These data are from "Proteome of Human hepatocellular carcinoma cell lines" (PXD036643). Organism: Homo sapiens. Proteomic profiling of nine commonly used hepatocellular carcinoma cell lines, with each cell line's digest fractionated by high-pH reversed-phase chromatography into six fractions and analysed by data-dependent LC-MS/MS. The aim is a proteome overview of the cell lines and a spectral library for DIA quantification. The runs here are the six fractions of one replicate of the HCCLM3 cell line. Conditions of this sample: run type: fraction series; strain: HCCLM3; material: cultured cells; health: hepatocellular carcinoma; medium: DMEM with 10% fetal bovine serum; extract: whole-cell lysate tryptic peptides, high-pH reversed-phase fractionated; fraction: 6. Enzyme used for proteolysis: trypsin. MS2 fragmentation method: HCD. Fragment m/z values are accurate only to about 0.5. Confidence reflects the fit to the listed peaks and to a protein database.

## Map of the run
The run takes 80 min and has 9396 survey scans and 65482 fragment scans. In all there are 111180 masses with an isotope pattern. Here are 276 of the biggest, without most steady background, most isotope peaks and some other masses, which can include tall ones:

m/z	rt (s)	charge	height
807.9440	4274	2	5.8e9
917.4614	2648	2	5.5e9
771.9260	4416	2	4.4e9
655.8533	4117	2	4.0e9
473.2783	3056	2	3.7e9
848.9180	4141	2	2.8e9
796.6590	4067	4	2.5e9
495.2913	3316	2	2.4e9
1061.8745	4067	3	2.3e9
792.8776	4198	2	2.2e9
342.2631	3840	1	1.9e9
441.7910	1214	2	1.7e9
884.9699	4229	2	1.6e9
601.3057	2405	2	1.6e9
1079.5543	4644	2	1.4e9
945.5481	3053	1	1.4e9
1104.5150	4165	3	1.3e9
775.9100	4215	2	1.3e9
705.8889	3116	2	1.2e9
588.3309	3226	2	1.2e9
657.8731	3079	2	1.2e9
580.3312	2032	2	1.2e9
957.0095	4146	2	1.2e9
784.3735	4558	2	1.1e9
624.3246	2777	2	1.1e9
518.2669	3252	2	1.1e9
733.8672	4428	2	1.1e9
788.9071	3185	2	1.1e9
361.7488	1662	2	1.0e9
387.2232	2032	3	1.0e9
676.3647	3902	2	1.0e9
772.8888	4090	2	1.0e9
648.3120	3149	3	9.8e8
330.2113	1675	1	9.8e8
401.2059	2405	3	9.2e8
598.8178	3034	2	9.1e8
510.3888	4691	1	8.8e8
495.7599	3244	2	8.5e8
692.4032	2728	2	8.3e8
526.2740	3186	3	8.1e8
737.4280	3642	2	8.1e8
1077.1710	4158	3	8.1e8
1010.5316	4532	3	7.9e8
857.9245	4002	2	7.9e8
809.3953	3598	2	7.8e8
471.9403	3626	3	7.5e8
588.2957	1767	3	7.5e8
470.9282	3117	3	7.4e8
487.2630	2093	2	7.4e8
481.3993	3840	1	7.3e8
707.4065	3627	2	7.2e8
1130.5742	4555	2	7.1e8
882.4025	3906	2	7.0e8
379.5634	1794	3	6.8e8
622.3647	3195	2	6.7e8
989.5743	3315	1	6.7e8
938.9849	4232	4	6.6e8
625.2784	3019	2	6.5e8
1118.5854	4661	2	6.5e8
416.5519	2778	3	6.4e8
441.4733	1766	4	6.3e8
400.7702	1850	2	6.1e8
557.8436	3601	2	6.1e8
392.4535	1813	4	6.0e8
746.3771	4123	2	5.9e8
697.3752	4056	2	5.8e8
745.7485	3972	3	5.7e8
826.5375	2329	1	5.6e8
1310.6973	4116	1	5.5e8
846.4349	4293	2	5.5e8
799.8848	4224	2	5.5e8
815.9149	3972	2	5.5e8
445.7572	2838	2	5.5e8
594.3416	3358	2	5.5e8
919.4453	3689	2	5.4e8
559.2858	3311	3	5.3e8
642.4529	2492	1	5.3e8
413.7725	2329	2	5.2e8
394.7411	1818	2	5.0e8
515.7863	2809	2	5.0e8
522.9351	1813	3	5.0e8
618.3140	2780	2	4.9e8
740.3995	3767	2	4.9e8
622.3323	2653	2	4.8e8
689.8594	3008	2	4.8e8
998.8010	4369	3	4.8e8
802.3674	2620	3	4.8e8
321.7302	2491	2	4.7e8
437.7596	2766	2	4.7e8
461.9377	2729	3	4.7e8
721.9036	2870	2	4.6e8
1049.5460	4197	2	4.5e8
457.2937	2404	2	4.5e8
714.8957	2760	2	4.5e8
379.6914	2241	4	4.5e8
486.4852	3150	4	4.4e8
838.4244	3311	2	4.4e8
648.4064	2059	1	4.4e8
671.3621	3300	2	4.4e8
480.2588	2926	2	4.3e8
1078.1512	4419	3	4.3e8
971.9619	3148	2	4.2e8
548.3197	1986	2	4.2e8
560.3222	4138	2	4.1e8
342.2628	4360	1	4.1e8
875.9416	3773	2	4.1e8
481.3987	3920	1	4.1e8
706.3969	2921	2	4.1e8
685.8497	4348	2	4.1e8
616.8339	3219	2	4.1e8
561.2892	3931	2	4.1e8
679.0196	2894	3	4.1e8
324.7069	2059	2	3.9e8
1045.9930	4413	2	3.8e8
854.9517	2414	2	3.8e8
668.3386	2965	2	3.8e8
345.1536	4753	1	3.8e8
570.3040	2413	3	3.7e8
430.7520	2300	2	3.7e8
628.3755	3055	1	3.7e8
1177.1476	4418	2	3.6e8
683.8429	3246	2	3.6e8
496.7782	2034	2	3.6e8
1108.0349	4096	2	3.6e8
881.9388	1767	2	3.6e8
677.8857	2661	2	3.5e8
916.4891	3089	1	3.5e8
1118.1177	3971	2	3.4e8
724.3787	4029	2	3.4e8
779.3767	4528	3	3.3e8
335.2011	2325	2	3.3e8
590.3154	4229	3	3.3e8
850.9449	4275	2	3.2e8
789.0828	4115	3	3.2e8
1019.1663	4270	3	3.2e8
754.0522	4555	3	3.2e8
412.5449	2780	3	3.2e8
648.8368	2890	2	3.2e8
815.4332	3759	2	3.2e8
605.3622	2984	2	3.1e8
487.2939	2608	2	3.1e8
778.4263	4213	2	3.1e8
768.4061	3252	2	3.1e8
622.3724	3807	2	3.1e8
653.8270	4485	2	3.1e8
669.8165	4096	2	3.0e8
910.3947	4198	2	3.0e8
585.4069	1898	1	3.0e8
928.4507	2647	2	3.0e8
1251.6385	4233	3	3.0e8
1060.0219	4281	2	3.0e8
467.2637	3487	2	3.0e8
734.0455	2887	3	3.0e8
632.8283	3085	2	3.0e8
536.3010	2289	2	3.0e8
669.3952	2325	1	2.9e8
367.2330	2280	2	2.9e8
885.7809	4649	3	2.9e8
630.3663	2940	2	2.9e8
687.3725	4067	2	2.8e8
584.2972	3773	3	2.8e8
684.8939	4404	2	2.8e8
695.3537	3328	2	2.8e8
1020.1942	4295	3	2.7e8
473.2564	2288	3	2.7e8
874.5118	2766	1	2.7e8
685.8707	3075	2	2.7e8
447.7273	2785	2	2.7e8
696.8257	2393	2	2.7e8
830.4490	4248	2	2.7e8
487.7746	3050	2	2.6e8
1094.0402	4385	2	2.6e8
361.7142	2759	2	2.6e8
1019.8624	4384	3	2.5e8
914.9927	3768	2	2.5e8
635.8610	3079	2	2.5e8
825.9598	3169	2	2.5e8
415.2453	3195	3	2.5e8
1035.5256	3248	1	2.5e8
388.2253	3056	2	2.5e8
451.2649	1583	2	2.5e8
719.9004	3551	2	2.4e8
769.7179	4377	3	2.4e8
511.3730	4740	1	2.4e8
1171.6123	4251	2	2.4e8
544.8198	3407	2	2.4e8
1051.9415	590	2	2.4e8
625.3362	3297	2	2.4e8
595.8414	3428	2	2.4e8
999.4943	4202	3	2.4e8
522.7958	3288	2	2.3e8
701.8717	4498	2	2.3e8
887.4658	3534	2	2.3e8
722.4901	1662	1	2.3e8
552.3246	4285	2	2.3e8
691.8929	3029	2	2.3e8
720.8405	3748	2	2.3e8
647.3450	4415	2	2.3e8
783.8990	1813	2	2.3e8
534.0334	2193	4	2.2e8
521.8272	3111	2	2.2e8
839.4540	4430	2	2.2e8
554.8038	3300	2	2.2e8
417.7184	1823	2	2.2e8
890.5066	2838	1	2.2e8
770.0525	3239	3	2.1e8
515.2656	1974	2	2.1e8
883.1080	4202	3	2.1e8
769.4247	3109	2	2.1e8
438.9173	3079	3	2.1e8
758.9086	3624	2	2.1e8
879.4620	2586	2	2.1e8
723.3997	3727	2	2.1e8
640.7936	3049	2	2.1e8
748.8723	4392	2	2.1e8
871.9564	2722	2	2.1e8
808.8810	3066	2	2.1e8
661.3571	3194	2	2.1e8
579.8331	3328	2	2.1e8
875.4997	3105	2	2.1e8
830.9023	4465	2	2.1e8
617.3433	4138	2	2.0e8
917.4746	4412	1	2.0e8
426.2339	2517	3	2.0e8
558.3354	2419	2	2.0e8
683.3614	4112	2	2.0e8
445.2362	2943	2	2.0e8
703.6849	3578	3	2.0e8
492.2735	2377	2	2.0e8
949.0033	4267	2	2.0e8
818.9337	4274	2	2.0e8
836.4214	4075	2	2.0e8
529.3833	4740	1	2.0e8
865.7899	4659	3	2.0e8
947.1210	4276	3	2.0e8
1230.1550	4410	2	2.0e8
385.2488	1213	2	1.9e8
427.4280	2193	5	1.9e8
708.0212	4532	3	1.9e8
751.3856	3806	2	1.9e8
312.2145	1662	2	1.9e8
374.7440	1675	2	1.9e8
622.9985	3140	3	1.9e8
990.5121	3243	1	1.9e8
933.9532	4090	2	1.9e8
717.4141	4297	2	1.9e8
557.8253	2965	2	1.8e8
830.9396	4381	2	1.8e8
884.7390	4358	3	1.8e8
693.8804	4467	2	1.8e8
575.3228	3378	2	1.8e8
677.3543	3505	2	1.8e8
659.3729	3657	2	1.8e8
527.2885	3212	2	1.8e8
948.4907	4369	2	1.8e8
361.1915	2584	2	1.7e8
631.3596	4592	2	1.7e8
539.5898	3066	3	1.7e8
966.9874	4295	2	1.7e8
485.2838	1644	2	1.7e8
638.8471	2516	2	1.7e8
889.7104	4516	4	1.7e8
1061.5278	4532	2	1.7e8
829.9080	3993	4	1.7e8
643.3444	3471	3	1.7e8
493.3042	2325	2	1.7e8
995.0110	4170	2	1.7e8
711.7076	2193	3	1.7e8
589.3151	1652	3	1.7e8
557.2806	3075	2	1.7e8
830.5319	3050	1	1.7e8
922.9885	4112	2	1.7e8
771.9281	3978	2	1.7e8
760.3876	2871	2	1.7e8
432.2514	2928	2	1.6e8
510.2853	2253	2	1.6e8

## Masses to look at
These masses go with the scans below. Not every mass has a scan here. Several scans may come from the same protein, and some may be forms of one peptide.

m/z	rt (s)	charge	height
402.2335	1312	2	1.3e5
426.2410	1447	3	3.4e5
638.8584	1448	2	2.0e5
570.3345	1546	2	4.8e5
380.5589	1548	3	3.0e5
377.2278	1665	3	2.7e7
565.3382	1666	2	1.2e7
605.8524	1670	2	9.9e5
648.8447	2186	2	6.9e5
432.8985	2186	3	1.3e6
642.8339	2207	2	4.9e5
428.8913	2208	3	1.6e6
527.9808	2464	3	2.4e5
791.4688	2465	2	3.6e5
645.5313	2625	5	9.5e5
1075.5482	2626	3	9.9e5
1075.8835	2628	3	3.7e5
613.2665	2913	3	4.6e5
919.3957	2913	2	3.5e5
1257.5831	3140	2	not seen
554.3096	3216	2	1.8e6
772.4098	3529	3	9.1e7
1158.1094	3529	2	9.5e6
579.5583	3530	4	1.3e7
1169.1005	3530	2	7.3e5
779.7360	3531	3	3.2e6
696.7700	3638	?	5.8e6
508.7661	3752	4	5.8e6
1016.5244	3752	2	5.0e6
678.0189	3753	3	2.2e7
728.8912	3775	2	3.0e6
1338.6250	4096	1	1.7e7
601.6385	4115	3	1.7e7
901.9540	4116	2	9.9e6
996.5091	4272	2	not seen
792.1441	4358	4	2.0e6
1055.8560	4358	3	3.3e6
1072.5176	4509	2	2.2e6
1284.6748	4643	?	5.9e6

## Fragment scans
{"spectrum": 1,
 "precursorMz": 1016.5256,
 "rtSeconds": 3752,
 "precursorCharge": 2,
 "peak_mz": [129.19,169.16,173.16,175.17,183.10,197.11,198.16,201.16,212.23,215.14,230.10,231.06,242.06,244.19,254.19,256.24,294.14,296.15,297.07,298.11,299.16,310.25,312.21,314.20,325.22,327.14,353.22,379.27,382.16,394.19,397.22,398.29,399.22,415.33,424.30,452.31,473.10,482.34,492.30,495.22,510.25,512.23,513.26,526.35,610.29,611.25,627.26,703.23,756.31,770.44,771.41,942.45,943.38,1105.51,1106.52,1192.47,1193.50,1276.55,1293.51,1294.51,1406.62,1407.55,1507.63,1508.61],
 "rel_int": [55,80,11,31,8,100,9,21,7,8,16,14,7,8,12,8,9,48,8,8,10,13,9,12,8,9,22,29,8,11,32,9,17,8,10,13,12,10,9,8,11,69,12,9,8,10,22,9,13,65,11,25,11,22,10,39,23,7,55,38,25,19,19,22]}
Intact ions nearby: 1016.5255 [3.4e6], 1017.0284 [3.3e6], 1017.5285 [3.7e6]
Ion assignments: y1+ 175.17 | b2-H2O+ 212.23 | b2+ 230.10 | y2-H2O+ 294.14 | a3+ 299.16 | b3-NH3+ 310.25 | y2+ 312.21 | b3+ 327.14 | y3-NH3+ 382.16 | y3+ 399.22 | y4-NH3+ 495.22 | y4+ 512.23 | y4+ isotope 513.26 | y5-NH3+ 610.29 | y5+ 627.26 | y6+ 756.31 | y7+ 942.45 | y7+ isotope 943.38 | y8+ 1105.51 | y8+ isotope 1106.52 | y9+ 1192.47 | y9+ isotope 1193.50 | y10+ 1293.51 | y10+ isotope 1294.51 | y11+ 1406.62 | y11+ isotope 1407.55 | y12+ 1507.63 | y12+ isotope 1508.61
Likeliest peptide: TKPVVTLTSYWEDISHR
Probability correct: 0.99
Other contenders: none in contention
From: Myoferlin (MYOF, Q9NZM1)

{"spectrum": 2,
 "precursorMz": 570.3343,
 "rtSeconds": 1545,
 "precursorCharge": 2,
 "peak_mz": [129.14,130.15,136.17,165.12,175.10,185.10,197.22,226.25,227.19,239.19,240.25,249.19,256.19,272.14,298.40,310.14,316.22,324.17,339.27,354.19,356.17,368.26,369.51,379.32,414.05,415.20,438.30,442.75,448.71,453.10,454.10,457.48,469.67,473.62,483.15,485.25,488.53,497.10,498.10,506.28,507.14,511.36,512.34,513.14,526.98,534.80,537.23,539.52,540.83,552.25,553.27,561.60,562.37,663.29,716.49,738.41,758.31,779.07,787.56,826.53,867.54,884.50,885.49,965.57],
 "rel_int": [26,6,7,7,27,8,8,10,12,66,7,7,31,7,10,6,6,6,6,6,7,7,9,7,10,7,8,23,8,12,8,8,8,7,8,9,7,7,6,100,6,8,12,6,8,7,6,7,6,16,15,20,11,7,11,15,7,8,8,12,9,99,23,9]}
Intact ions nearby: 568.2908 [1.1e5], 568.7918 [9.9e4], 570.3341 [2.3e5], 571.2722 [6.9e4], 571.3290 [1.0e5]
Ion assignments: y1+ 175.10 | b2-NH3+ 239.19 | b2+ 256.19 | y2-NH3+ 272.14 | y8++ 442.75 | b5+ 511.36 | p-H2O++ 561.60 | y6+ 716.49 | b7+ 738.41 | y7+ 787.56 | y8-NH3+ 867.54 | y8+ 884.50 | y8+ isotope 885.49 | b9+ 965.57
Likeliest peptide: VRPASLNLNR
Probability correct: 0.99
Other contenders: none in contention
From: Dedicator of cytokinesis protein 7 (DOCK7, Q96N67)

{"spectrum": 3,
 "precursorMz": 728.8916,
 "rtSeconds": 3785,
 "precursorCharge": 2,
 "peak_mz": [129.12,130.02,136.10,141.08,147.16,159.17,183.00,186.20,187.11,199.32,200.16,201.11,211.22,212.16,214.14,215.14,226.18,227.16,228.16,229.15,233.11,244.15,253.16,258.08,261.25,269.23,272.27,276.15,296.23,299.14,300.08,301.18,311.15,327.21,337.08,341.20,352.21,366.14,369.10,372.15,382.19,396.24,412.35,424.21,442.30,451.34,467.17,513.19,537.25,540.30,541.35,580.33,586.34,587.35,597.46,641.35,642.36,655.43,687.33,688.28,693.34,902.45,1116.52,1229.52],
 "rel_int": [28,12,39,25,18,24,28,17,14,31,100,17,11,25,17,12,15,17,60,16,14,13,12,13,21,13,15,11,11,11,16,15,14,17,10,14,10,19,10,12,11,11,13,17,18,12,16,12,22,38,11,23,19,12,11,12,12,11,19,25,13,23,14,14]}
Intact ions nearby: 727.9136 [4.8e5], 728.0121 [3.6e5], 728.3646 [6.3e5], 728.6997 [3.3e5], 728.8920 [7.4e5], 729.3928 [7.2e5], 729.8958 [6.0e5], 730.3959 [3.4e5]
Ion assignments: y1-H2O+ 129.12 | y1+ 147.16 | a2+ 200.16 | b2-NH3+ 211.22 | b2+ 228.16 | y2-NH3+ 244.15 | y2+ 261.25 | b3+ 341.20 | b4-H2O+ 424.21 | b4+ 442.30 | y4+ 537.25 | y7+ 902.45 | y9+ 1116.52
Likeliest peptide: NIITLHDIFENK
Probability correct: 0.99
Other contenders: none in contention
From: Death-associated protein kinase 3 (DAPK3, O43293)

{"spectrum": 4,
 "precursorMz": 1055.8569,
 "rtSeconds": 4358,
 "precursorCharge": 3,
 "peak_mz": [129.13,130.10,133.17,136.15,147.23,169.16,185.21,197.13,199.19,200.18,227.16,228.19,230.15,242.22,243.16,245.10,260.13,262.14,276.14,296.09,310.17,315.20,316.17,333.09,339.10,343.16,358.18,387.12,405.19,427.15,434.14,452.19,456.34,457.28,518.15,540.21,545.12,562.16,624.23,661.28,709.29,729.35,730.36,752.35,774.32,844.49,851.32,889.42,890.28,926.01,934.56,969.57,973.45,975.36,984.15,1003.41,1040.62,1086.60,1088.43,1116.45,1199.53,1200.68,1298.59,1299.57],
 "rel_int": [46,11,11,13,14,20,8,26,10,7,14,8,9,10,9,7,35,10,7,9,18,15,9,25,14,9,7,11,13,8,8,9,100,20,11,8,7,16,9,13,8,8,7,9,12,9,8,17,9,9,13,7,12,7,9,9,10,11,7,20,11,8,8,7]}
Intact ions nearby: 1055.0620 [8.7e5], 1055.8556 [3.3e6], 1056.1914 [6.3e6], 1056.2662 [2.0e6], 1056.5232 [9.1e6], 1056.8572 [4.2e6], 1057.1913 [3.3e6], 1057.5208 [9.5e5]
Ion assignments: y1-H2O+ 129.13 | Imm-Y 136.15 | b2+ 230.15 | y2-H2O+ 242.22 | y2+ 260.13 | y4+ 456.34 | y4+ isotope 457.28 | b5-NH3+ 545.12 | b5+ 562.16 | b6+ 661.28 | b13++ 709.29 | y6+ 729.35 | b7+ 774.32 | y7+ 844.49 | b8+ 889.42 | b8+ isotope 890.28 | b16++ 934.56 | b25+++ 969.57 | y8+ 973.45 | b17++ 984.15 | b9+ 1003.41 | b18++ 1040.62 | y9+ 1086.60 | b10+ 1116.45 | y10+ 1199.53 | y10+ isotope 1200.68 | y11+ 1298.59 | y11+ isotope 1299.57
Likeliest peptide: KTC(cam)GDVLDNLKGDC(cam)YQVLIEDC(cam)IPVLK
Probability correct: 0.99
Other contenders: none in contention
From: Spermine synthase (SMS, P52788)

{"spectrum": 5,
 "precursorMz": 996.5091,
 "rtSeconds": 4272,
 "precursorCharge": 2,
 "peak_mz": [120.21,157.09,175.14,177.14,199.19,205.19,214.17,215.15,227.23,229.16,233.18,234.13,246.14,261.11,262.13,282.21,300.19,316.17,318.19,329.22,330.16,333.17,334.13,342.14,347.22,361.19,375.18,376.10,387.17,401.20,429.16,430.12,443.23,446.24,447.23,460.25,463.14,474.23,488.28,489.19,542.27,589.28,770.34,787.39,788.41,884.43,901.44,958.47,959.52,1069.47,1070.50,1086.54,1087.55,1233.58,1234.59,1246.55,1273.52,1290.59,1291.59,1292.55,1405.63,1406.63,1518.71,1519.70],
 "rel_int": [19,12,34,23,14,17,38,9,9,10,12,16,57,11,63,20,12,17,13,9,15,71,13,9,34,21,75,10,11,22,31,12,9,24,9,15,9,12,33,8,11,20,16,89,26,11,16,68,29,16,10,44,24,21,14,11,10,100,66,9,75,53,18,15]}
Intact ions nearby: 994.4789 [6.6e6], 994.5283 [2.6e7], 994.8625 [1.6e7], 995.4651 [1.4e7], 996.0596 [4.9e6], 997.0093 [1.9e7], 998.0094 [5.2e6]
Ion assignments: b2+ 157.09 | y1+ 175.14 | b3+ 214.17 | y2+ 246.14 | a4+ 333.17 | b4+ 361.19 | y3+ 375.18 | y3+ isotope 376.10 | a5+ 446.24 | b5+ 474.23 | y4+ 488.28 | y4+ isotope 489.19 | y5+ 589.28 | y7-NH3+ 770.34 | y7+ 787.39 | y7+ isotope 788.41 | y8-NH3+ 884.43 | y8+ 901.44 | y9+ 958.47 | y9+ isotope 959.52 | y10-NH3+ 1069.47 | y10-NH3+ isotope 1070.50 | y10+ 1086.54 | y10+ isotope 1087.55 | y11+ 1233.58 | y11+ isotope 1234.59 | y12+ 1290.59 | y12+ isotope 1291.59 | y13+ 1405.63 | y13+ isotope 1406.63 | y14+ 1518.71 | y14+ isotope 1519.70
Likeliest peptide: VGGFLLDGFQGNPTTLEAR
Probability correct: 0.99
Other contenders: none in contention
From: Queuine tRNA-ribosyltransferase accessory subunit 2 (QTRT2, Q9H974)

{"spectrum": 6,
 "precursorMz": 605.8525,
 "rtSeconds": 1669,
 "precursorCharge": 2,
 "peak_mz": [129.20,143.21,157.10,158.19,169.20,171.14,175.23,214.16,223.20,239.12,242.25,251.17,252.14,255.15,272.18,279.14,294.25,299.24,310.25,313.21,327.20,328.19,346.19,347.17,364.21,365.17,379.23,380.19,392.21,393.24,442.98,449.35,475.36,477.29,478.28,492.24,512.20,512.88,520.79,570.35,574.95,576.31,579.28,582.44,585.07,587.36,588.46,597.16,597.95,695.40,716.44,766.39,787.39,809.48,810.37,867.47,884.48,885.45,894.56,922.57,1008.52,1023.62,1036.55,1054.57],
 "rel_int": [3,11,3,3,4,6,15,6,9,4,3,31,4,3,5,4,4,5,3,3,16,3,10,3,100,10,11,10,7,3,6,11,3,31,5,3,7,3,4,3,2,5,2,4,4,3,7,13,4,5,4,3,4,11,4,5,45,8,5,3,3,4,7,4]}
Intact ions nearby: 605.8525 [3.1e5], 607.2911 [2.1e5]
Against scan 2, the neutral mass is about 71.04 Da heavier. Shared peaks include that scan's y1+, y6+, y7+ and y8+. Moved by the same mass: scan 2's b2+ to 327.20 (b3+ here), b5+ to 582.44 (b6+ here), b7+ to 809.48 (b8+ here), b9+ to 1036.55 (b10+ here).
Ion assignments: a2+ 143.21 | y1-H2O+ 157.10 | b2+ 171.14 | y1+ 175.23 | y2-NH3+ 272.18 | a3+ 299.24 | b3-NH3+ 310.25 | b3+ 327.20 | b5-H2O+ 477.29 | y9++ 520.79 | y10++ 570.35 | b6+ 582.44 | p-H2O++ 597.16 | b7+ 695.40 | y6+ 716.44 | y7+ 787.39 | b8+ 809.48 | b8+ isotope 810.37 | y8-NH3+ 867.47 | y8+ 884.48 | y8+ isotope 885.45 | a9+ 894.56 | b9+ 922.57 | y9-NH3+ 1023.62 | b10+ 1036.55
Likeliest peptide: AVRPASLNLNR
Probability correct: 0.99
Other contenders: none in contention
From: Dedicator of cytokinesis protein 7 (DOCK7, Q96N67)

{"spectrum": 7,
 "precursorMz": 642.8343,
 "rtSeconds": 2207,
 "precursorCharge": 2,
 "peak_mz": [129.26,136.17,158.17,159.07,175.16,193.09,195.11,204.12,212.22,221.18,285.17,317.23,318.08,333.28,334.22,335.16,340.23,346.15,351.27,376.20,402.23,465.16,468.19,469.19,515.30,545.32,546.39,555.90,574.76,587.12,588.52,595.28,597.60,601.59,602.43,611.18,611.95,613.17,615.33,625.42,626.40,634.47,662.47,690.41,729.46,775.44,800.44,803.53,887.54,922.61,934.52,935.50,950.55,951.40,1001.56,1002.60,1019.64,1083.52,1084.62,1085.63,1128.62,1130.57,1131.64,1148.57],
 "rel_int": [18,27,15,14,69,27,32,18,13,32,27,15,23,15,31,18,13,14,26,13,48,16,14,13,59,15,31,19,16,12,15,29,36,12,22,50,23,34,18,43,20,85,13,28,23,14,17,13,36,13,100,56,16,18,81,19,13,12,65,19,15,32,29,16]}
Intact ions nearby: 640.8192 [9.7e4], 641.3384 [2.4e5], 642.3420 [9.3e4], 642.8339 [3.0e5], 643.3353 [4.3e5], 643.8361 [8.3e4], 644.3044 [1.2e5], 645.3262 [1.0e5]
Ion assignments: y1-NH3+ 158.17 | y1+ 175.16 | b2+ 195.11 | y2-H2O+ 317.23 | b3-H2O+ 333.28 | b3-NH3+ 334.22 | y2+ 335.16 | b3+ 351.27 | b7++ 402.23 | y4+ 595.28 | b6+ 690.41 | a7+ 775.44 | b7+ 803.53 | y7+ 934.52 | y7+ isotope 935.50 | b8+ 950.55
Likeliest peptide: HGRPLELFC(cam)R
Probability correct: 0.99
Other contenders: none in contention
From: E3 ubiquitin-protein ligase TRIM65 (TRIM65, Q6PJ69)

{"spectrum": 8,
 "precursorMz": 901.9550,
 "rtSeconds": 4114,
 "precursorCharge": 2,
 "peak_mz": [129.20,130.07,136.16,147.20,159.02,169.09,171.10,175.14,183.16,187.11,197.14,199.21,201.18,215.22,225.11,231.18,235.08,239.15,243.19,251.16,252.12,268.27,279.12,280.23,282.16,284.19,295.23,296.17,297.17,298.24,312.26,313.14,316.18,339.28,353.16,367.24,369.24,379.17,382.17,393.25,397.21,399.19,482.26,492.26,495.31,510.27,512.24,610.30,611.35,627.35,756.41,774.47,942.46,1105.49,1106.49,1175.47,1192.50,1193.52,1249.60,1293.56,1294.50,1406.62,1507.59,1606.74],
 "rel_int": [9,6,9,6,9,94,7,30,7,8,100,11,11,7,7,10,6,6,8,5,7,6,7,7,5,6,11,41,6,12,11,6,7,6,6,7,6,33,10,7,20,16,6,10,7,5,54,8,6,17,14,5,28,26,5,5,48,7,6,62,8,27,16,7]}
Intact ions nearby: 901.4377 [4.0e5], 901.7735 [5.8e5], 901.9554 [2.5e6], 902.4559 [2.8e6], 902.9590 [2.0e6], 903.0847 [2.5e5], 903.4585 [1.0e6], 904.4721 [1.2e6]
Compared with scan 1, this peptide measures about 229.14 Da lighter. Shared peaks include that scan's y5+, y6+, y7+, y8+, y9+, y10+, y11+ and y12+.
Ion assignments: Imm-Y 136.16 | Imm-W 159.02 | a2+ 169.09 | y1+ 175.14 | b2+ 197.14 | a3+ 268.27 | b3-NH3+ 279.12 | b3+ 296.17 | y2+ 312.26 | a4+ 369.24 | b4-H2O+ 379.17 | y3-NH3+ 382.17 | b4+ 397.21 | y3+ 399.19 | a5+ 482.26 | b5-H2O+ 492.26 | y4-NH3+ 495.31 | b5+ 510.27 | y4+ 512.24 | y5-NH3+ 610.30 | b6+ 611.35 | y5+ 627.35 | y6+ 756.41 | y7+ 942.46 | y8+ 1105.49 | y8+ isotope 1106.49 | y9-NH3+ 1175.47 | y9+ 1192.50 | y9+ isotope 1193.52 | y10+ 1293.56 | y10+ isotope 1294.50 | y11+ 1406.62 | y12+ 1507.59 | y13+ 1606.74
Likeliest peptide: PVVTLTSYWEDISHR
Probability correct: 0.99
Other contenders: none in contention
From: Myoferlin (MYOF, Q9NZM1)

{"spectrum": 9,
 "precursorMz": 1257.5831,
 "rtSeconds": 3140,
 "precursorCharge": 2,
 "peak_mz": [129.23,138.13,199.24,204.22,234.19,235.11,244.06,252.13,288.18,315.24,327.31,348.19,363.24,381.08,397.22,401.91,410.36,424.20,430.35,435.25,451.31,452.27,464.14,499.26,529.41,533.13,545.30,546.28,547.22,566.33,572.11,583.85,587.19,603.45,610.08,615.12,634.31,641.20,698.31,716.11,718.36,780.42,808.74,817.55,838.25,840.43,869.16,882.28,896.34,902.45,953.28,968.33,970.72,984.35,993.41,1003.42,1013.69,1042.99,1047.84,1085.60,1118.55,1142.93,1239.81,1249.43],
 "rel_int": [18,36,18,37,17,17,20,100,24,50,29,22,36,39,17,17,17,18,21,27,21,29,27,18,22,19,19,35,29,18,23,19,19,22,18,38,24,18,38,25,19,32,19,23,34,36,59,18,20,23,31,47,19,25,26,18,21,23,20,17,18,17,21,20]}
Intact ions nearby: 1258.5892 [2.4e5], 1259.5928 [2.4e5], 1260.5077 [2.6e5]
Ion assignments: y2+ 204.22 | b2-H2O+ 234.19 | b2+ 252.13 | b3-H2O+ 363.24 | b3+ 381.08 | a4+ 424.20 | y4+ 430.35 | b4-NH3+ 435.25 | b4+ 452.27 | y5+ 529.41 | a5+ 587.19 | b5+ 615.12 | b6-H2O+ 698.31 | b6+ 716.11 | y7+ 780.42 | b7+ 902.45 | b8+ 1003.42
Likeliest peptide: HNEAYTWTNPTC(cam)C(cam)VHNVIIGK
Probability correct: 0.99
Other contenders: none in contention
From: Oxysterol-binding protein-related protein 2 (OSBPL2, Q9H1P3)

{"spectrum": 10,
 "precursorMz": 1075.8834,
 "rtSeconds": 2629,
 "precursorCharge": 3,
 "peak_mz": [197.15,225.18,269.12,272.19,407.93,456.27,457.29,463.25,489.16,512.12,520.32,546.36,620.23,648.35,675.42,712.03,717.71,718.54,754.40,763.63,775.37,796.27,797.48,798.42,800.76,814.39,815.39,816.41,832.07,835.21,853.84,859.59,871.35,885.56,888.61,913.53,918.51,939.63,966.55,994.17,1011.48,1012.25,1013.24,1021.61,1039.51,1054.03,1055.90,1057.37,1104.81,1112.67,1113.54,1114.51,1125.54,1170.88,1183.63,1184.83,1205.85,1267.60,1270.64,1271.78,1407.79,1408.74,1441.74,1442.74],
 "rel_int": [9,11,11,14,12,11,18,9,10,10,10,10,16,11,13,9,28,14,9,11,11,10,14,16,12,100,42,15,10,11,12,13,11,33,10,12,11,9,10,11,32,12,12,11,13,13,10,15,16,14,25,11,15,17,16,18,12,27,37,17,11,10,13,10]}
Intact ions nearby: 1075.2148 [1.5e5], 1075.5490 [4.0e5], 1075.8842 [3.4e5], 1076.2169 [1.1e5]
Ion assignments: b2-NH3+ 269.12 | y2+ 272.19 | y8++ 407.93 | b9++ 520.32 | y5-NH3+ 546.36 | y6+ 620.23 | b6-NH3+ 648.35 | y8-NH3+ 797.48 | y8+ 814.39 | y8+ isotope 815.39 | y9+ 885.56 | b9+ 1039.51 | y11+ 1112.67 | b20++ 1113.54 | y12+ 1183.63 | b22++ 1205.85 | b11+ 1267.60 | y13+ 1270.64 | y13+ isotope 1271.78 | y14+ 1407.79 | y14+ isotope 1408.74 | a13+ 1441.74
Likeliest peptide: ERPKPGFQVLDTTPYSHSANLAPPGPGHPR picked at isotope +2
Probability correct: 0.90
Other contenders: none in contention
From: DENN domain-containing protein 4B (DENND4B, O75064)

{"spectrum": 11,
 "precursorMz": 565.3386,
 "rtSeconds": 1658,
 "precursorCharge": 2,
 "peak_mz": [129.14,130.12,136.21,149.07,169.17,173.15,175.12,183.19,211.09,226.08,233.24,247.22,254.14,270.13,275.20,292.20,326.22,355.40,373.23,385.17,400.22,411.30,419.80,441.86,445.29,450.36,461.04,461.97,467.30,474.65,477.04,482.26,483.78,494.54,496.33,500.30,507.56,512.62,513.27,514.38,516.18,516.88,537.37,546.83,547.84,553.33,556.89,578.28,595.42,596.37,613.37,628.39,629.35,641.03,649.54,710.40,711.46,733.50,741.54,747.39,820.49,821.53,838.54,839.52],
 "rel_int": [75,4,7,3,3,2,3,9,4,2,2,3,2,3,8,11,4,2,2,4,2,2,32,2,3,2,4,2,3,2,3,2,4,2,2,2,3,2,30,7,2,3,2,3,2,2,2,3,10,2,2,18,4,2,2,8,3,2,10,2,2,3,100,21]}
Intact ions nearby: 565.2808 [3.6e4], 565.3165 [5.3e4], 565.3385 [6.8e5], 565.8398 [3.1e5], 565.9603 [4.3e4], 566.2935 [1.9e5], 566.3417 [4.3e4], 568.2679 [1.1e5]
Ion assignments: y1-H2O+ 129.14 | b2-NH3+ 275.20 | b2+ 292.20 | y3+ 400.22 | y7++ 419.80 | y4+ 513.27 | y4+ isotope 514.38 | y5+ 628.39 | y5+ isotope 629.35 | y6+ 741.54 | y7-H2O+ 820.49 | y7-NH3+ 821.53 | y7+ 838.54 | y7+ isotope 839.52
Likeliest peptide: YKPLDLRPK
Probability correct: 0.90
Other contenders: none in contention
From: Large ribosomal subunit protein uL29 (RPL35, P42766)

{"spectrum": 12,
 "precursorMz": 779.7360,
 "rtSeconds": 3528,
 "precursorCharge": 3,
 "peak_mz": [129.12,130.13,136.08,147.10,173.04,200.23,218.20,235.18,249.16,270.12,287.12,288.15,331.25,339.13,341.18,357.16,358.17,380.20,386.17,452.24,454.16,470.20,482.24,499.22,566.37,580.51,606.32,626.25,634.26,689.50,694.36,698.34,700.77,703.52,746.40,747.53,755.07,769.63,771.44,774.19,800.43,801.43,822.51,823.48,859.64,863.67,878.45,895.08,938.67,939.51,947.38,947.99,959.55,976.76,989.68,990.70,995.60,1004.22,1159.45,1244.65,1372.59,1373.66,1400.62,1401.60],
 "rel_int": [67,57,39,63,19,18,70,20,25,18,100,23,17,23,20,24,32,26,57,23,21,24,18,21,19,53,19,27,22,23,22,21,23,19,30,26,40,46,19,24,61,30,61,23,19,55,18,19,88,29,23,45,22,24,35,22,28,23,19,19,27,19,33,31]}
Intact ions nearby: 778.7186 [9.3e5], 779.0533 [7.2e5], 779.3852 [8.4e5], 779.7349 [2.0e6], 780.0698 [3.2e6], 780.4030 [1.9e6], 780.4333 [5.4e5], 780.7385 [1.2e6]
Ion assignments: y1-H2O+ 129.12 | y1+ 147.10 | b2+ 173.04 | y2-H2O+ 200.23 | y2+ 218.20 | b3-NH3+ 270.12 | b3+ 287.12 | y3+ 331.25 | a4+ 358.17 | b4+ 386.17 | b5-NH3+ 482.24 | b5+ 499.22 | b10++ 580.51 | b12++ 700.77 | y7+ 703.52 | b13++ 769.63 | y8+ 800.43 | y8+ isotope 801.43 | b15-H2O++ 859.64 | y15++ 863.67 | b16-H2O++ 895.08 | b17-H2O++ 938.67 | b17++ 947.38 | y17++ 976.76 | b18++ 1004.22 | b10+ 1159.45 | b12+ 1400.62 | b12+ isotope 1401.60
Likeliest peptide: DGNVLLHEMQIQHPTASLIAK + a sodium ion in place of a proton (+21.982 Da) (site open)
Probability correct: 0.90
Other contenders: none in contention
From: T-complex protein 1 subunit zeta (CCT6A, P40227)

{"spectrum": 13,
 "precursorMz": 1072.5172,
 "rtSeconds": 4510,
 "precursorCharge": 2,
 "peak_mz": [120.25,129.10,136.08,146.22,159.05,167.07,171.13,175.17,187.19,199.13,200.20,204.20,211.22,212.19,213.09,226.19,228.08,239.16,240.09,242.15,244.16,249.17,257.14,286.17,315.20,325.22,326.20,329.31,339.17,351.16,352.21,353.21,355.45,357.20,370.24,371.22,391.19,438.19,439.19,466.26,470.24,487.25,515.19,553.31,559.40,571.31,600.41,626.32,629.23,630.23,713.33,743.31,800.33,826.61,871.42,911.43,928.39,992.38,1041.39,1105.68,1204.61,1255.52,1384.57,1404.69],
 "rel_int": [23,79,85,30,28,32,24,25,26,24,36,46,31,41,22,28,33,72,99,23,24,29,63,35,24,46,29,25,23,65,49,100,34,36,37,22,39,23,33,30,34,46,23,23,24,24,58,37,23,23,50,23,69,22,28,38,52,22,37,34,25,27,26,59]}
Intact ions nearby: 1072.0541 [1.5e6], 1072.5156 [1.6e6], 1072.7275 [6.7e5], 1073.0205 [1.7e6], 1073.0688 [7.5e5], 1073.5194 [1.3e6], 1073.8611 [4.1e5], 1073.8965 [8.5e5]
Ion assignments: Imm-F 120.25 | y1-H2O+ 129.10 | Imm-Y 136.08 | y2-NH3+ 187.19 | y2+ 204.20 | b2-H2O+ 239.16 | b2-NH3+ 240.09 | b2+ 257.14 | y3+ 351.16 | b3-NH3+ 353.21 | b3+ 370.24 | y4+ 466.26 | b4-H2O+ 515.19 | y5+ 626.32 | b5-H2O+ 629.23 | b5-NH3+ 630.23 | y6+ 713.33 | b6-NH3+ 743.31 | y7+ 800.33 | b7-H2O+ 871.42 | y8+ 928.39 | y9+ 1041.39 | y11+ 1255.52 | y12+ 1384.57
Likeliest peptide: QQLYNLETLLQSSC(cam)DFGK
Probability correct: 0.99
Other contenders: none in contention
From: Protein MMS22-like (MMS22L, Q6ZRQ5)

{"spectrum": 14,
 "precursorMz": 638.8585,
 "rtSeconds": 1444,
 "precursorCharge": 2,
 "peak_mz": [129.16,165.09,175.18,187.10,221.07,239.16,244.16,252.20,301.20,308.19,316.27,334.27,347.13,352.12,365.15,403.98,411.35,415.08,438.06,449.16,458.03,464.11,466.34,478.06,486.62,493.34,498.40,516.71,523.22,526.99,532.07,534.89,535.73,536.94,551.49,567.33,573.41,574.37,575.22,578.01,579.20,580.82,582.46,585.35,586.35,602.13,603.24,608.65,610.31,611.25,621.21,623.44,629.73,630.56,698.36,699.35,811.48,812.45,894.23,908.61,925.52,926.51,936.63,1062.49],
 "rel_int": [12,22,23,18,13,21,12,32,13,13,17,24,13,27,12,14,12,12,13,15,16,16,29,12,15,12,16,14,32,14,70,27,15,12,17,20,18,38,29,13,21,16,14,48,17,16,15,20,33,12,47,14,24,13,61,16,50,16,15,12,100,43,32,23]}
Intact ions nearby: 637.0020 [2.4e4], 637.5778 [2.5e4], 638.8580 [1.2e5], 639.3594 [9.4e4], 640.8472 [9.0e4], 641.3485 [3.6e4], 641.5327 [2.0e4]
Ion assignments: y1+ 175.18 | a2+ 187.10 | b3-H2O+ 334.27 | b3+ 352.12 | y3+ 411.35 | b4-NH3+ 449.16 | b4+ 466.34 | y4+ 498.40 | y9++ 532.07 | y5-H2O+ 567.33 | b5+ 579.20 | y10++ 582.46 | y5+ 585.35 | y5+ isotope 586.35 | p-H2O++ 629.73 | y6+ 698.36 | y6+ isotope 699.35 | y7+ 811.48 | y7+ isotope 812.45 | y8+ 925.52 | y8+ isotope 926.51 | y9+ 1062.49
Likeliest peptide: LTHNLLSSHVR
Probability correct: 0.99
Other contenders: none in contention
From: Multifunctional methyltransferase subunit TRM112-like protein (TRMT112, Q9UI30)

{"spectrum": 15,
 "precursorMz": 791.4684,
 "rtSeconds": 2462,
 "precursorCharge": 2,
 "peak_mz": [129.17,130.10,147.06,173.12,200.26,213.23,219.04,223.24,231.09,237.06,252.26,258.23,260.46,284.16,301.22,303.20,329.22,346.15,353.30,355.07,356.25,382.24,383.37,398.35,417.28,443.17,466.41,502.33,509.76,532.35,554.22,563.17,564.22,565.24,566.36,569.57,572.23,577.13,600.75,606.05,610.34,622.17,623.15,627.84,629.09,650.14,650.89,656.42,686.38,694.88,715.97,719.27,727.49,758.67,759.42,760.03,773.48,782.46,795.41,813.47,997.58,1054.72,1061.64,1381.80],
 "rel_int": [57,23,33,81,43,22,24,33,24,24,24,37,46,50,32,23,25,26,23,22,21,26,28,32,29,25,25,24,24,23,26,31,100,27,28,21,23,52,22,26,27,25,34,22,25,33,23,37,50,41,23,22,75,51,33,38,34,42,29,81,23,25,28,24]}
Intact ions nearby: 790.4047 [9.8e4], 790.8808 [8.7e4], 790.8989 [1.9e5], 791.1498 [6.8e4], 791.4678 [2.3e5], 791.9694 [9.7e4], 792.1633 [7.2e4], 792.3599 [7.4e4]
Ion assignments: y1-H2O+ 129.17 | y1+ 147.06 | a2+ 173.12 | b3+ 258.23 | y2+ 260.46 | a4+ 301.22 | b4+ 329.22 | b5-H2O+ 382.24 | y4+ 502.33 | p-H2O++ 782.46 | y7-H2O+ 795.41 | y7+ 813.47 | y9+ 1054.72 | y13+ 1381.80
Likeliest peptide: TVGAAQLKPTLNQLK
Probability correct: 0.99
Other contenders: none in contention
From: Serine/threonine-protein kinase WNK2 (WNK2, Q9Y3S1)

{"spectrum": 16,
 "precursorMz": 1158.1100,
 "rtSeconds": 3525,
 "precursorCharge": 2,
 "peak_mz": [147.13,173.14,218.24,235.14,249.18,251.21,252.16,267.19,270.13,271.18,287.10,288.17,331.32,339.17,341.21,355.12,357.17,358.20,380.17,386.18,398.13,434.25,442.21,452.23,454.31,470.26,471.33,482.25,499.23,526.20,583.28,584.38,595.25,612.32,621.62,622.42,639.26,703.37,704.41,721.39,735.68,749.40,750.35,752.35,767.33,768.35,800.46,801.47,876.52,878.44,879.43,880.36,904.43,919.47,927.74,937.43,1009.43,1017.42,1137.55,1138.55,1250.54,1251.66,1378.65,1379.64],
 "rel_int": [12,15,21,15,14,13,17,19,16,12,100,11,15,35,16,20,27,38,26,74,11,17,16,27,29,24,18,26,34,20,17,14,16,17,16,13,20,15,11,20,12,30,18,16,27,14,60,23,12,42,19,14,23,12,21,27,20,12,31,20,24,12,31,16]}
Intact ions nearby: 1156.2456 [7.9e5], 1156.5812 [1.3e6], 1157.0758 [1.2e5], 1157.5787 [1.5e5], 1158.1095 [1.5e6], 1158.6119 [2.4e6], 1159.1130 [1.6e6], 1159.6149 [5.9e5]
Compared with scan 12, this peptide measures about 21.98 Da lighter. Shared peaks include that scan's b3+, b4+, b5+, y1+, y2+, y3+, y7+ and y8+. Moved by the same mass: scan 12's b10+ to 1137.55, b12+ to 1378.65.
Ion assignments: y1+ 147.13 | b2+ 173.14 | y2+ 218.24 | b3-NH3+ 270.13 | b3+ 287.10 | y3+ 331.32 | a4+ 358.20 | b4+ 386.18 | b5-NH3+ 482.25 | b5+ 499.23 | b6-NH3+ 595.25 | b6+ 612.32 | y7+ 703.37 | a7+ 721.39 | b7+ 749.40 | b7+ isotope 750.35 | y8+ 800.46 | y8+ isotope 801.47 | b8+ 878.44 | b8+ isotope 879.43 | y9+ 937.43 | b9+ 1009.43 | b10+ 1137.55 | b10+ isotope 1138.55 | b11+ 1250.54 | b11+ isotope 1251.66 | b12+ 1378.65 | b12+ isotope 1379.64
Likeliest peptide: DGNVLLHEMQIQHPTASLIAK
Probability correct: 0.99
Other contenders: none in contention
From: T-complex protein 1 subunit zeta (CCT6A, P40227)

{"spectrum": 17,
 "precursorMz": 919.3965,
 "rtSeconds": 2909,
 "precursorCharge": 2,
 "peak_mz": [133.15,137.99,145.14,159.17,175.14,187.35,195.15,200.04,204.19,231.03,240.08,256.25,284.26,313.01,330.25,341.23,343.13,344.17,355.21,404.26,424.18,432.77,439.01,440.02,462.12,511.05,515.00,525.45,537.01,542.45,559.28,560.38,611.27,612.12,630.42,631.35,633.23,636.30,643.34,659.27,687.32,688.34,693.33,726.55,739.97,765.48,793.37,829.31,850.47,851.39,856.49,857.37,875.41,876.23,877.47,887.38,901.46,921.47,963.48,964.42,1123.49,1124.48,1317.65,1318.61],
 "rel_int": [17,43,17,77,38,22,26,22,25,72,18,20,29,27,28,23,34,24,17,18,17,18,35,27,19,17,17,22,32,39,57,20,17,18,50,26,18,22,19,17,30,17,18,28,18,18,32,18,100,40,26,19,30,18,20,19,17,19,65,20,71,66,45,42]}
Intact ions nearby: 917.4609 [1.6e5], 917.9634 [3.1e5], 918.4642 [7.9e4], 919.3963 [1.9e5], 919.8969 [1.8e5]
Ion assignments: Imm-W 159.17 | y1+ or b2+ 175.14 | b3-H2O+ or y2-H2O+ 343.13 | y3+ 462.12 | y4+ 559.28 | y4+ isotope 560.38 | y5+ 630.42 | y5+ isotope 631.35 | y11++ 659.27 | a6+ 687.32 | y6+ 793.37 | y7+ 850.47 | y7+ isotope 851.39 | b7+ 875.41 | b7+ isotope 876.23 | y8+ 963.48 | y8+ isotope 964.42 | y9+ 1123.49 | y11+ 1317.65 | y11+ isotope 1318.61
Likeliest peptide: SSWC(cam)GHC(cam)IGYAPTWR
Probability correct: 0.99
Other contenders: none in contention
From: Sulfhydryl oxidase 2 (QSOX2, Q6ZRP7)

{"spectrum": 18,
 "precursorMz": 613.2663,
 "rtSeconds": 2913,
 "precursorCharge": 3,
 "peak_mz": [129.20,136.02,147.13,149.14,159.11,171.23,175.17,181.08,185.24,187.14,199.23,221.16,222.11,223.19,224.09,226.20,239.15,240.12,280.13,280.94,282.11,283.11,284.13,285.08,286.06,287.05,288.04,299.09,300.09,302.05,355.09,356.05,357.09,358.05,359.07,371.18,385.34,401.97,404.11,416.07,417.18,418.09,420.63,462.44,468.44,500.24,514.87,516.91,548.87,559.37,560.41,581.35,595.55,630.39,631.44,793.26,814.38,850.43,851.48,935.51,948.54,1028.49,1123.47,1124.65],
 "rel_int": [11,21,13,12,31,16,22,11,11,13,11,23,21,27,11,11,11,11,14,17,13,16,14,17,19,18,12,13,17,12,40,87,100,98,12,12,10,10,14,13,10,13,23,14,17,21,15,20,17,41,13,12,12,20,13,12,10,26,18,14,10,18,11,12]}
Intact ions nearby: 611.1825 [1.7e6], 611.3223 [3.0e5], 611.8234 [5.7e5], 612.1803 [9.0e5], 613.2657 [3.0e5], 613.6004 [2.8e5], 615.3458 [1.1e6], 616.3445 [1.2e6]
Same neutral mass as scan 17, in a different charge state and at about the same time. Shared peaks include scan 17's y4+, y5+ and y7+.
Ion assignments: Imm-Y 136.02 | a2+ 147.13 | Imm-W 159.11 | y1+ 175.17 | y4+ 559.37 | y4+ isotope 560.41 | y5+ 630.39 | y7+ 850.43 | y7+ isotope 851.48
Likeliest peptide: SSWC(cam)GHC(cam)IGYAPTWR
Probability correct: 0.99
Other contenders: none in contention
From: Sulfhydryl oxidase 2 (QSOX2, Q6ZRP7)

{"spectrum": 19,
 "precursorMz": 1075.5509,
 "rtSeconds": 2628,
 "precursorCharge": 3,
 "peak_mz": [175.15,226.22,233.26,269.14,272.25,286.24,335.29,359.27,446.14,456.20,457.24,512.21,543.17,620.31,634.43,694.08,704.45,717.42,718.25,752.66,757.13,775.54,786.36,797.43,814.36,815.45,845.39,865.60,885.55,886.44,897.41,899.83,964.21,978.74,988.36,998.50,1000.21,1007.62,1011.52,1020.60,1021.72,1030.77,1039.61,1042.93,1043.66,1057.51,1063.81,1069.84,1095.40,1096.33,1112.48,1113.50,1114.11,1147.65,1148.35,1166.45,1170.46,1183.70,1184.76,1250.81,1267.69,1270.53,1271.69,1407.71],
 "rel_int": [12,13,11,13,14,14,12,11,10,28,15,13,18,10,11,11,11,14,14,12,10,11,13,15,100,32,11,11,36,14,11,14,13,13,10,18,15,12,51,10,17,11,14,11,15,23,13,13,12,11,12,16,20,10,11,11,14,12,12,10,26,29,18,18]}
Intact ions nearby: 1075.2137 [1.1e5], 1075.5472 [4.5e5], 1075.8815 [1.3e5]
Ion assignments: y1+ 175.15 | b2-NH3+ 269.14 | y2+ 272.25 | b2+ 286.24 | y7++ 359.27 | y6+ 620.31 | b11++ 634.43 | y14++ 704.45 | y7+ 717.42 | y8-NH3+ 797.43 | y8+ 814.36 | y8+ isotope 815.45 | b15++ 865.60 | y9+ 885.55 | y9+ isotope 886.44 | y10+ 998.50 | b9+ 1039.61 | y11+ 1112.48 | b20++ 1113.50 | b21++ 1170.46 | y12+ 1183.70 | b11+ 1267.69 | y13+ 1270.53 | y13+ isotope 1271.69 | y14+ 1407.71
Likeliest peptide: ERPKPGFQVLDTTPYSHSANLAPPGPGHPR picked at isotope +1
Probability correct: 0.99
Other contenders: none in contention
From: DENN domain-containing protein 4B (DENND4B, O75064)

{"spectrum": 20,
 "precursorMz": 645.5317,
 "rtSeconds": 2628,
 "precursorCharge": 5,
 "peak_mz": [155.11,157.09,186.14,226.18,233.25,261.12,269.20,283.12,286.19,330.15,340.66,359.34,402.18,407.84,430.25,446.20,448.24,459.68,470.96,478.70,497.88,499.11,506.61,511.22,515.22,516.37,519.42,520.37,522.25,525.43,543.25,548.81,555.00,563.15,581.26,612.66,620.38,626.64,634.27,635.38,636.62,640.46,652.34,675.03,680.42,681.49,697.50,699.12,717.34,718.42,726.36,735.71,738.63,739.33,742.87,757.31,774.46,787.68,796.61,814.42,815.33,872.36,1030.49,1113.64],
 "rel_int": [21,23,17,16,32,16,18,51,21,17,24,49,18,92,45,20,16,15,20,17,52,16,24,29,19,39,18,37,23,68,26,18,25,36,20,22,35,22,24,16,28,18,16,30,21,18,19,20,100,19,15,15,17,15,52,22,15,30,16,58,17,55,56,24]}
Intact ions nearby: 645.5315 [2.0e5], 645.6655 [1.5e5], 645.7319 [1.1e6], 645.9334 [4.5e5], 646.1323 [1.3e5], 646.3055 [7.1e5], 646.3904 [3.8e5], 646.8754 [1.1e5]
Ion assignments: y1-H2O+ 157.09 | b2+ 286.19 | y7++ 359.34 | y8++ 407.84 | y4-H2O+ 448.24 | b8++ 470.96 | b4+ 511.22 | b9++ 520.37 | y5+ 563.15 | y6+ 620.38 | b11++ 634.27 | y7+ 717.34 | y7+ isotope 718.42 | b20+++ 742.87 | y8+ 814.42 | y8+ isotope 815.33 | b20++ 1113.64
Likeliest peptide: ERPKPGFQVLDTTPYSHSANLAPPGPGHPR
Probability correct: 0.99
Other contenders: none in contention
From: DENN domain-containing protein 4B (DENND4B, O75064)

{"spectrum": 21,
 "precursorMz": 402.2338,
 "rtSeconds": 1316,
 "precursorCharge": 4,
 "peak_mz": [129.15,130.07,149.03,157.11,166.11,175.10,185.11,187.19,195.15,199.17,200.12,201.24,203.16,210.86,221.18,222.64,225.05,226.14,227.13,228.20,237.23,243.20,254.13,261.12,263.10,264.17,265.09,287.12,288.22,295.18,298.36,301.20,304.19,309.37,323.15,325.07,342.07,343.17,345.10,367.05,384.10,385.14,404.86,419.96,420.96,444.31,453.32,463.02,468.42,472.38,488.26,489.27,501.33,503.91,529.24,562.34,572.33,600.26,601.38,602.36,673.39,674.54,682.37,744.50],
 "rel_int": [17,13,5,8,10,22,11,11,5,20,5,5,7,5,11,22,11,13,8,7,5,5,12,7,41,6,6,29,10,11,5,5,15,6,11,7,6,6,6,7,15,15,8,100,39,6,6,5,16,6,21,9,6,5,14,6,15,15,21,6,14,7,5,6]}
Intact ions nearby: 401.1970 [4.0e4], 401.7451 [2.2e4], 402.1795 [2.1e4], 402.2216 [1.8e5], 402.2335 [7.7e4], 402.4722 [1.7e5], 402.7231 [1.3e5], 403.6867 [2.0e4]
Ion assignments: none
Likeliest peptide: none found

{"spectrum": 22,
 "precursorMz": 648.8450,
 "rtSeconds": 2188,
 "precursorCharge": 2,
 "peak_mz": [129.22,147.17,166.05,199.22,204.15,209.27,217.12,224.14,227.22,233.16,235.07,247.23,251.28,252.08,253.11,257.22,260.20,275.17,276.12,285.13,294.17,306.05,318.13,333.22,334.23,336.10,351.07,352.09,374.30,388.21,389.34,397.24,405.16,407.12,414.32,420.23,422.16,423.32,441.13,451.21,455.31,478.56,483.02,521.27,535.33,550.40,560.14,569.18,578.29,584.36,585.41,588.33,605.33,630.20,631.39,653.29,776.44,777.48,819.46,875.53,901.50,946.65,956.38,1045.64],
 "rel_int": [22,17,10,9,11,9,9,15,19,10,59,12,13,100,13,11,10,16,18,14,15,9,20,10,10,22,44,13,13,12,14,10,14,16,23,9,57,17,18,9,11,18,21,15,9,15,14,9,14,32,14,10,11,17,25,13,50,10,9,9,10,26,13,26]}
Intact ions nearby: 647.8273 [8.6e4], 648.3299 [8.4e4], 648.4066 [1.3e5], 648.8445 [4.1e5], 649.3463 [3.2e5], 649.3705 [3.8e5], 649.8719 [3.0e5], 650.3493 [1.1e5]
Ion assignments: y1+ 147.17 | a2+ 224.14 | b2-NH3+ 235.07 | b2+ 252.08 | y2-H2O+ 276.12 | y2+ 294.17 | b3-H2O+ 333.22 | b3-NH3+ 334.23 | b3+ 351.07 | b3+ isotope 352.09 | b4-NH3+ 405.16 | b4+ 422.16 | b4+ isotope 423.32 | y3+ 441.13 | b5+ 521.27 | y4+ 578.29 | y6+ 776.44 | y6+ isotope 777.48 | y7+ 875.53 | y8+ 946.65 | y9+ 1045.64
Likeliest peptide: NHVAVPTHFFK
Probability correct: 0.99
Other contenders: none in contention
From: Endonuclease G, mitochondrial (ENDOG, Q14249)

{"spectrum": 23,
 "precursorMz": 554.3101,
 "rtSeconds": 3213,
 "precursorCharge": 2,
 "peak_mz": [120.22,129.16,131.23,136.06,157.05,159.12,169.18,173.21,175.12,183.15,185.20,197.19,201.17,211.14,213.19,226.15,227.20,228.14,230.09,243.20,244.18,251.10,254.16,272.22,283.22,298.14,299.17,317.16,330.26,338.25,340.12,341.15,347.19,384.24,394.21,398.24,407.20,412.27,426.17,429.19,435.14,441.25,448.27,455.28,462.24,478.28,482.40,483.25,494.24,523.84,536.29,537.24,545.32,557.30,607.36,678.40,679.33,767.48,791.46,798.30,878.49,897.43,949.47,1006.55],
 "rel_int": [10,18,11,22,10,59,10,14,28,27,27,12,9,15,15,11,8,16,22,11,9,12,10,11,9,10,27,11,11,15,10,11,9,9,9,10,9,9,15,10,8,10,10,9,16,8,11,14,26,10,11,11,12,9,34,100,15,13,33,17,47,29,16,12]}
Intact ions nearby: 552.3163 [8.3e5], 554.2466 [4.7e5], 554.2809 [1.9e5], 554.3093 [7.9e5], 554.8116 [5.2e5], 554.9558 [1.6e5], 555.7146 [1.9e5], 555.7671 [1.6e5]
Ion assignments: y1-H2O+ 157.05 | b2+ 159.12 | y1+ 175.12 | y2-H2O+ 228.14 | b3+ 230.09 | b4-H2O+ 299.17 | b4+ 317.16 | y3+ 347.19 | b5-H2O+ 412.27 | b6-H2O+ 483.25 | y4+ 494.24 | p-H2O++ 545.32 | y5+ 607.36 | y6+ 678.40 | y6+ isotope 679.33 | y7+ 791.46 | y8+ 878.49 | y9+ 949.47 | y10+ 1006.55
Likeliest peptide: TGASIALFTAR
Probability correct: 0.99
Other contenders: none in contention
From: Tyrosine-protein phosphatase non-receptor type 9 (PTPN9, P43378)

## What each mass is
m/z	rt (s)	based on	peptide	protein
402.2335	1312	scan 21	unassigned	-
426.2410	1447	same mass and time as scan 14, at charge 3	LTHNLLSSHVR	TRMT112
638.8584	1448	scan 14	LTHNLLSSHVR	TRMT112
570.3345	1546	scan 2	VRPASLNLNR	DOCK7
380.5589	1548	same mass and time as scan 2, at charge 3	VRPASLNLNR	DOCK7
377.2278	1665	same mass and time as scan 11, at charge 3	YKPLDLRPK	RPL35
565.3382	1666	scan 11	YKPLDLRPK	RPL35
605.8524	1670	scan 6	AVRPASLNLNR	DOCK7
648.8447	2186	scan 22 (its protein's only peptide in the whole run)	NHVAVPTHFFK	ENDOG (rests on one peptide)
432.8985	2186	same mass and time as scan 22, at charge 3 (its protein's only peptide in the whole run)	NHVAVPTHFFK	ENDOG (rests on one peptide)
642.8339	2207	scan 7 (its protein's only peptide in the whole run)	HGRPLELFC(cam)R	TRIM65 (rests on one peptide)
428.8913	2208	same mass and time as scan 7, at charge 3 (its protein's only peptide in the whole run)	HGRPLELFC(cam)R	TRIM65 (rests on one peptide)
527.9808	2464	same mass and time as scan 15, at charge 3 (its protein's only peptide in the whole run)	TVGAAQLKPTLNQLK	WNK2 (rests on one peptide)
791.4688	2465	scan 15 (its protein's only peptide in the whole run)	TVGAAQLKPTLNQLK	WNK2 (rests on one peptide)
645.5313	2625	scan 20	ERPKPGFQVLDTTPYSHSANLAPPGPGHPR	DENND4B
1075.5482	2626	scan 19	ERPKPGFQVLDTTPYSHSANLAPPGPGHPR picked at isotope +1	DENND4B
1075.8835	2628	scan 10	ERPKPGFQVLDTTPYSHSANLAPPGPGHPR picked at isotope +2	DENND4B
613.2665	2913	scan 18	SSWC(cam)GHC(cam)IGYAPTWR	QSOX2
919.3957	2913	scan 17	SSWC(cam)GHC(cam)IGYAPTWR	QSOX2
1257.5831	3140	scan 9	HNEAYTWTNPTC(cam)C(cam)VHNVIIGK	OSBPL2
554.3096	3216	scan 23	TGASIALFTAR	PTPN9
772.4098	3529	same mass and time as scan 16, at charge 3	DGNVLLHEMQIQHPTASLIAK	CCT6A
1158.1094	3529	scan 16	DGNVLLHEMQIQHPTASLIAK	CCT6A
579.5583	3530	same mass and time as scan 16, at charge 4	DGNVLLHEMQIQHPTASLIAK	CCT6A
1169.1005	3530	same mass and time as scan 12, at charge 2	DGNVLLHEMQIQHPTASLIAK with a sodium ion in place of a proton (+21.982 Da); the site is not settled	CCT6A
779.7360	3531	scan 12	DGNVLLHEMQIQHPTASLIAK + a sodium ion in place of a proton (+21.982 Da) (site open)	CCT6A
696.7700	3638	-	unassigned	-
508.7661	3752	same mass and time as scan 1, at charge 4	TKPVVTLTSYWEDISHR	MYOF
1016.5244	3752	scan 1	TKPVVTLTSYWEDISHR	MYOF
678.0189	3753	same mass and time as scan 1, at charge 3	TKPVVTLTSYWEDISHR	MYOF
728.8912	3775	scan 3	NIITLHDIFENK	DAPK3
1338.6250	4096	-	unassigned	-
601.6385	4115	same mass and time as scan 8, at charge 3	PVVTLTSYWEDISHR	MYOF
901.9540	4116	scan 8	PVVTLTSYWEDISHR	MYOF
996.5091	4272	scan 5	VGGFLLDGFQGNPTTLEAR	QTRT2
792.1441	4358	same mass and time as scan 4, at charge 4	KTC(cam)GDVLDNLKGDC(cam)YQVLIEDC(cam)IPVLK	SMS
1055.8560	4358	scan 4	KTC(cam)GDVLDNLKGDC(cam)YQVLIEDC(cam)IPVLK	SMS
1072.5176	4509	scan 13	QQLYNLETLLQSSC(cam)DFGK	MMS22L
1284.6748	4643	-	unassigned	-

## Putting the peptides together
- Scans 1 and 8: 2 peptides of Myoferlin (MYOF, Q9NZM1). These scans cover residues 637-653 of its 2061 residues.
- Scans 2 and 6: 2 peptides of Dedicator of cytokinesis protein 7 (DOCK7, Q96N67). These scans cover residues 883-893 of its 2140 residues.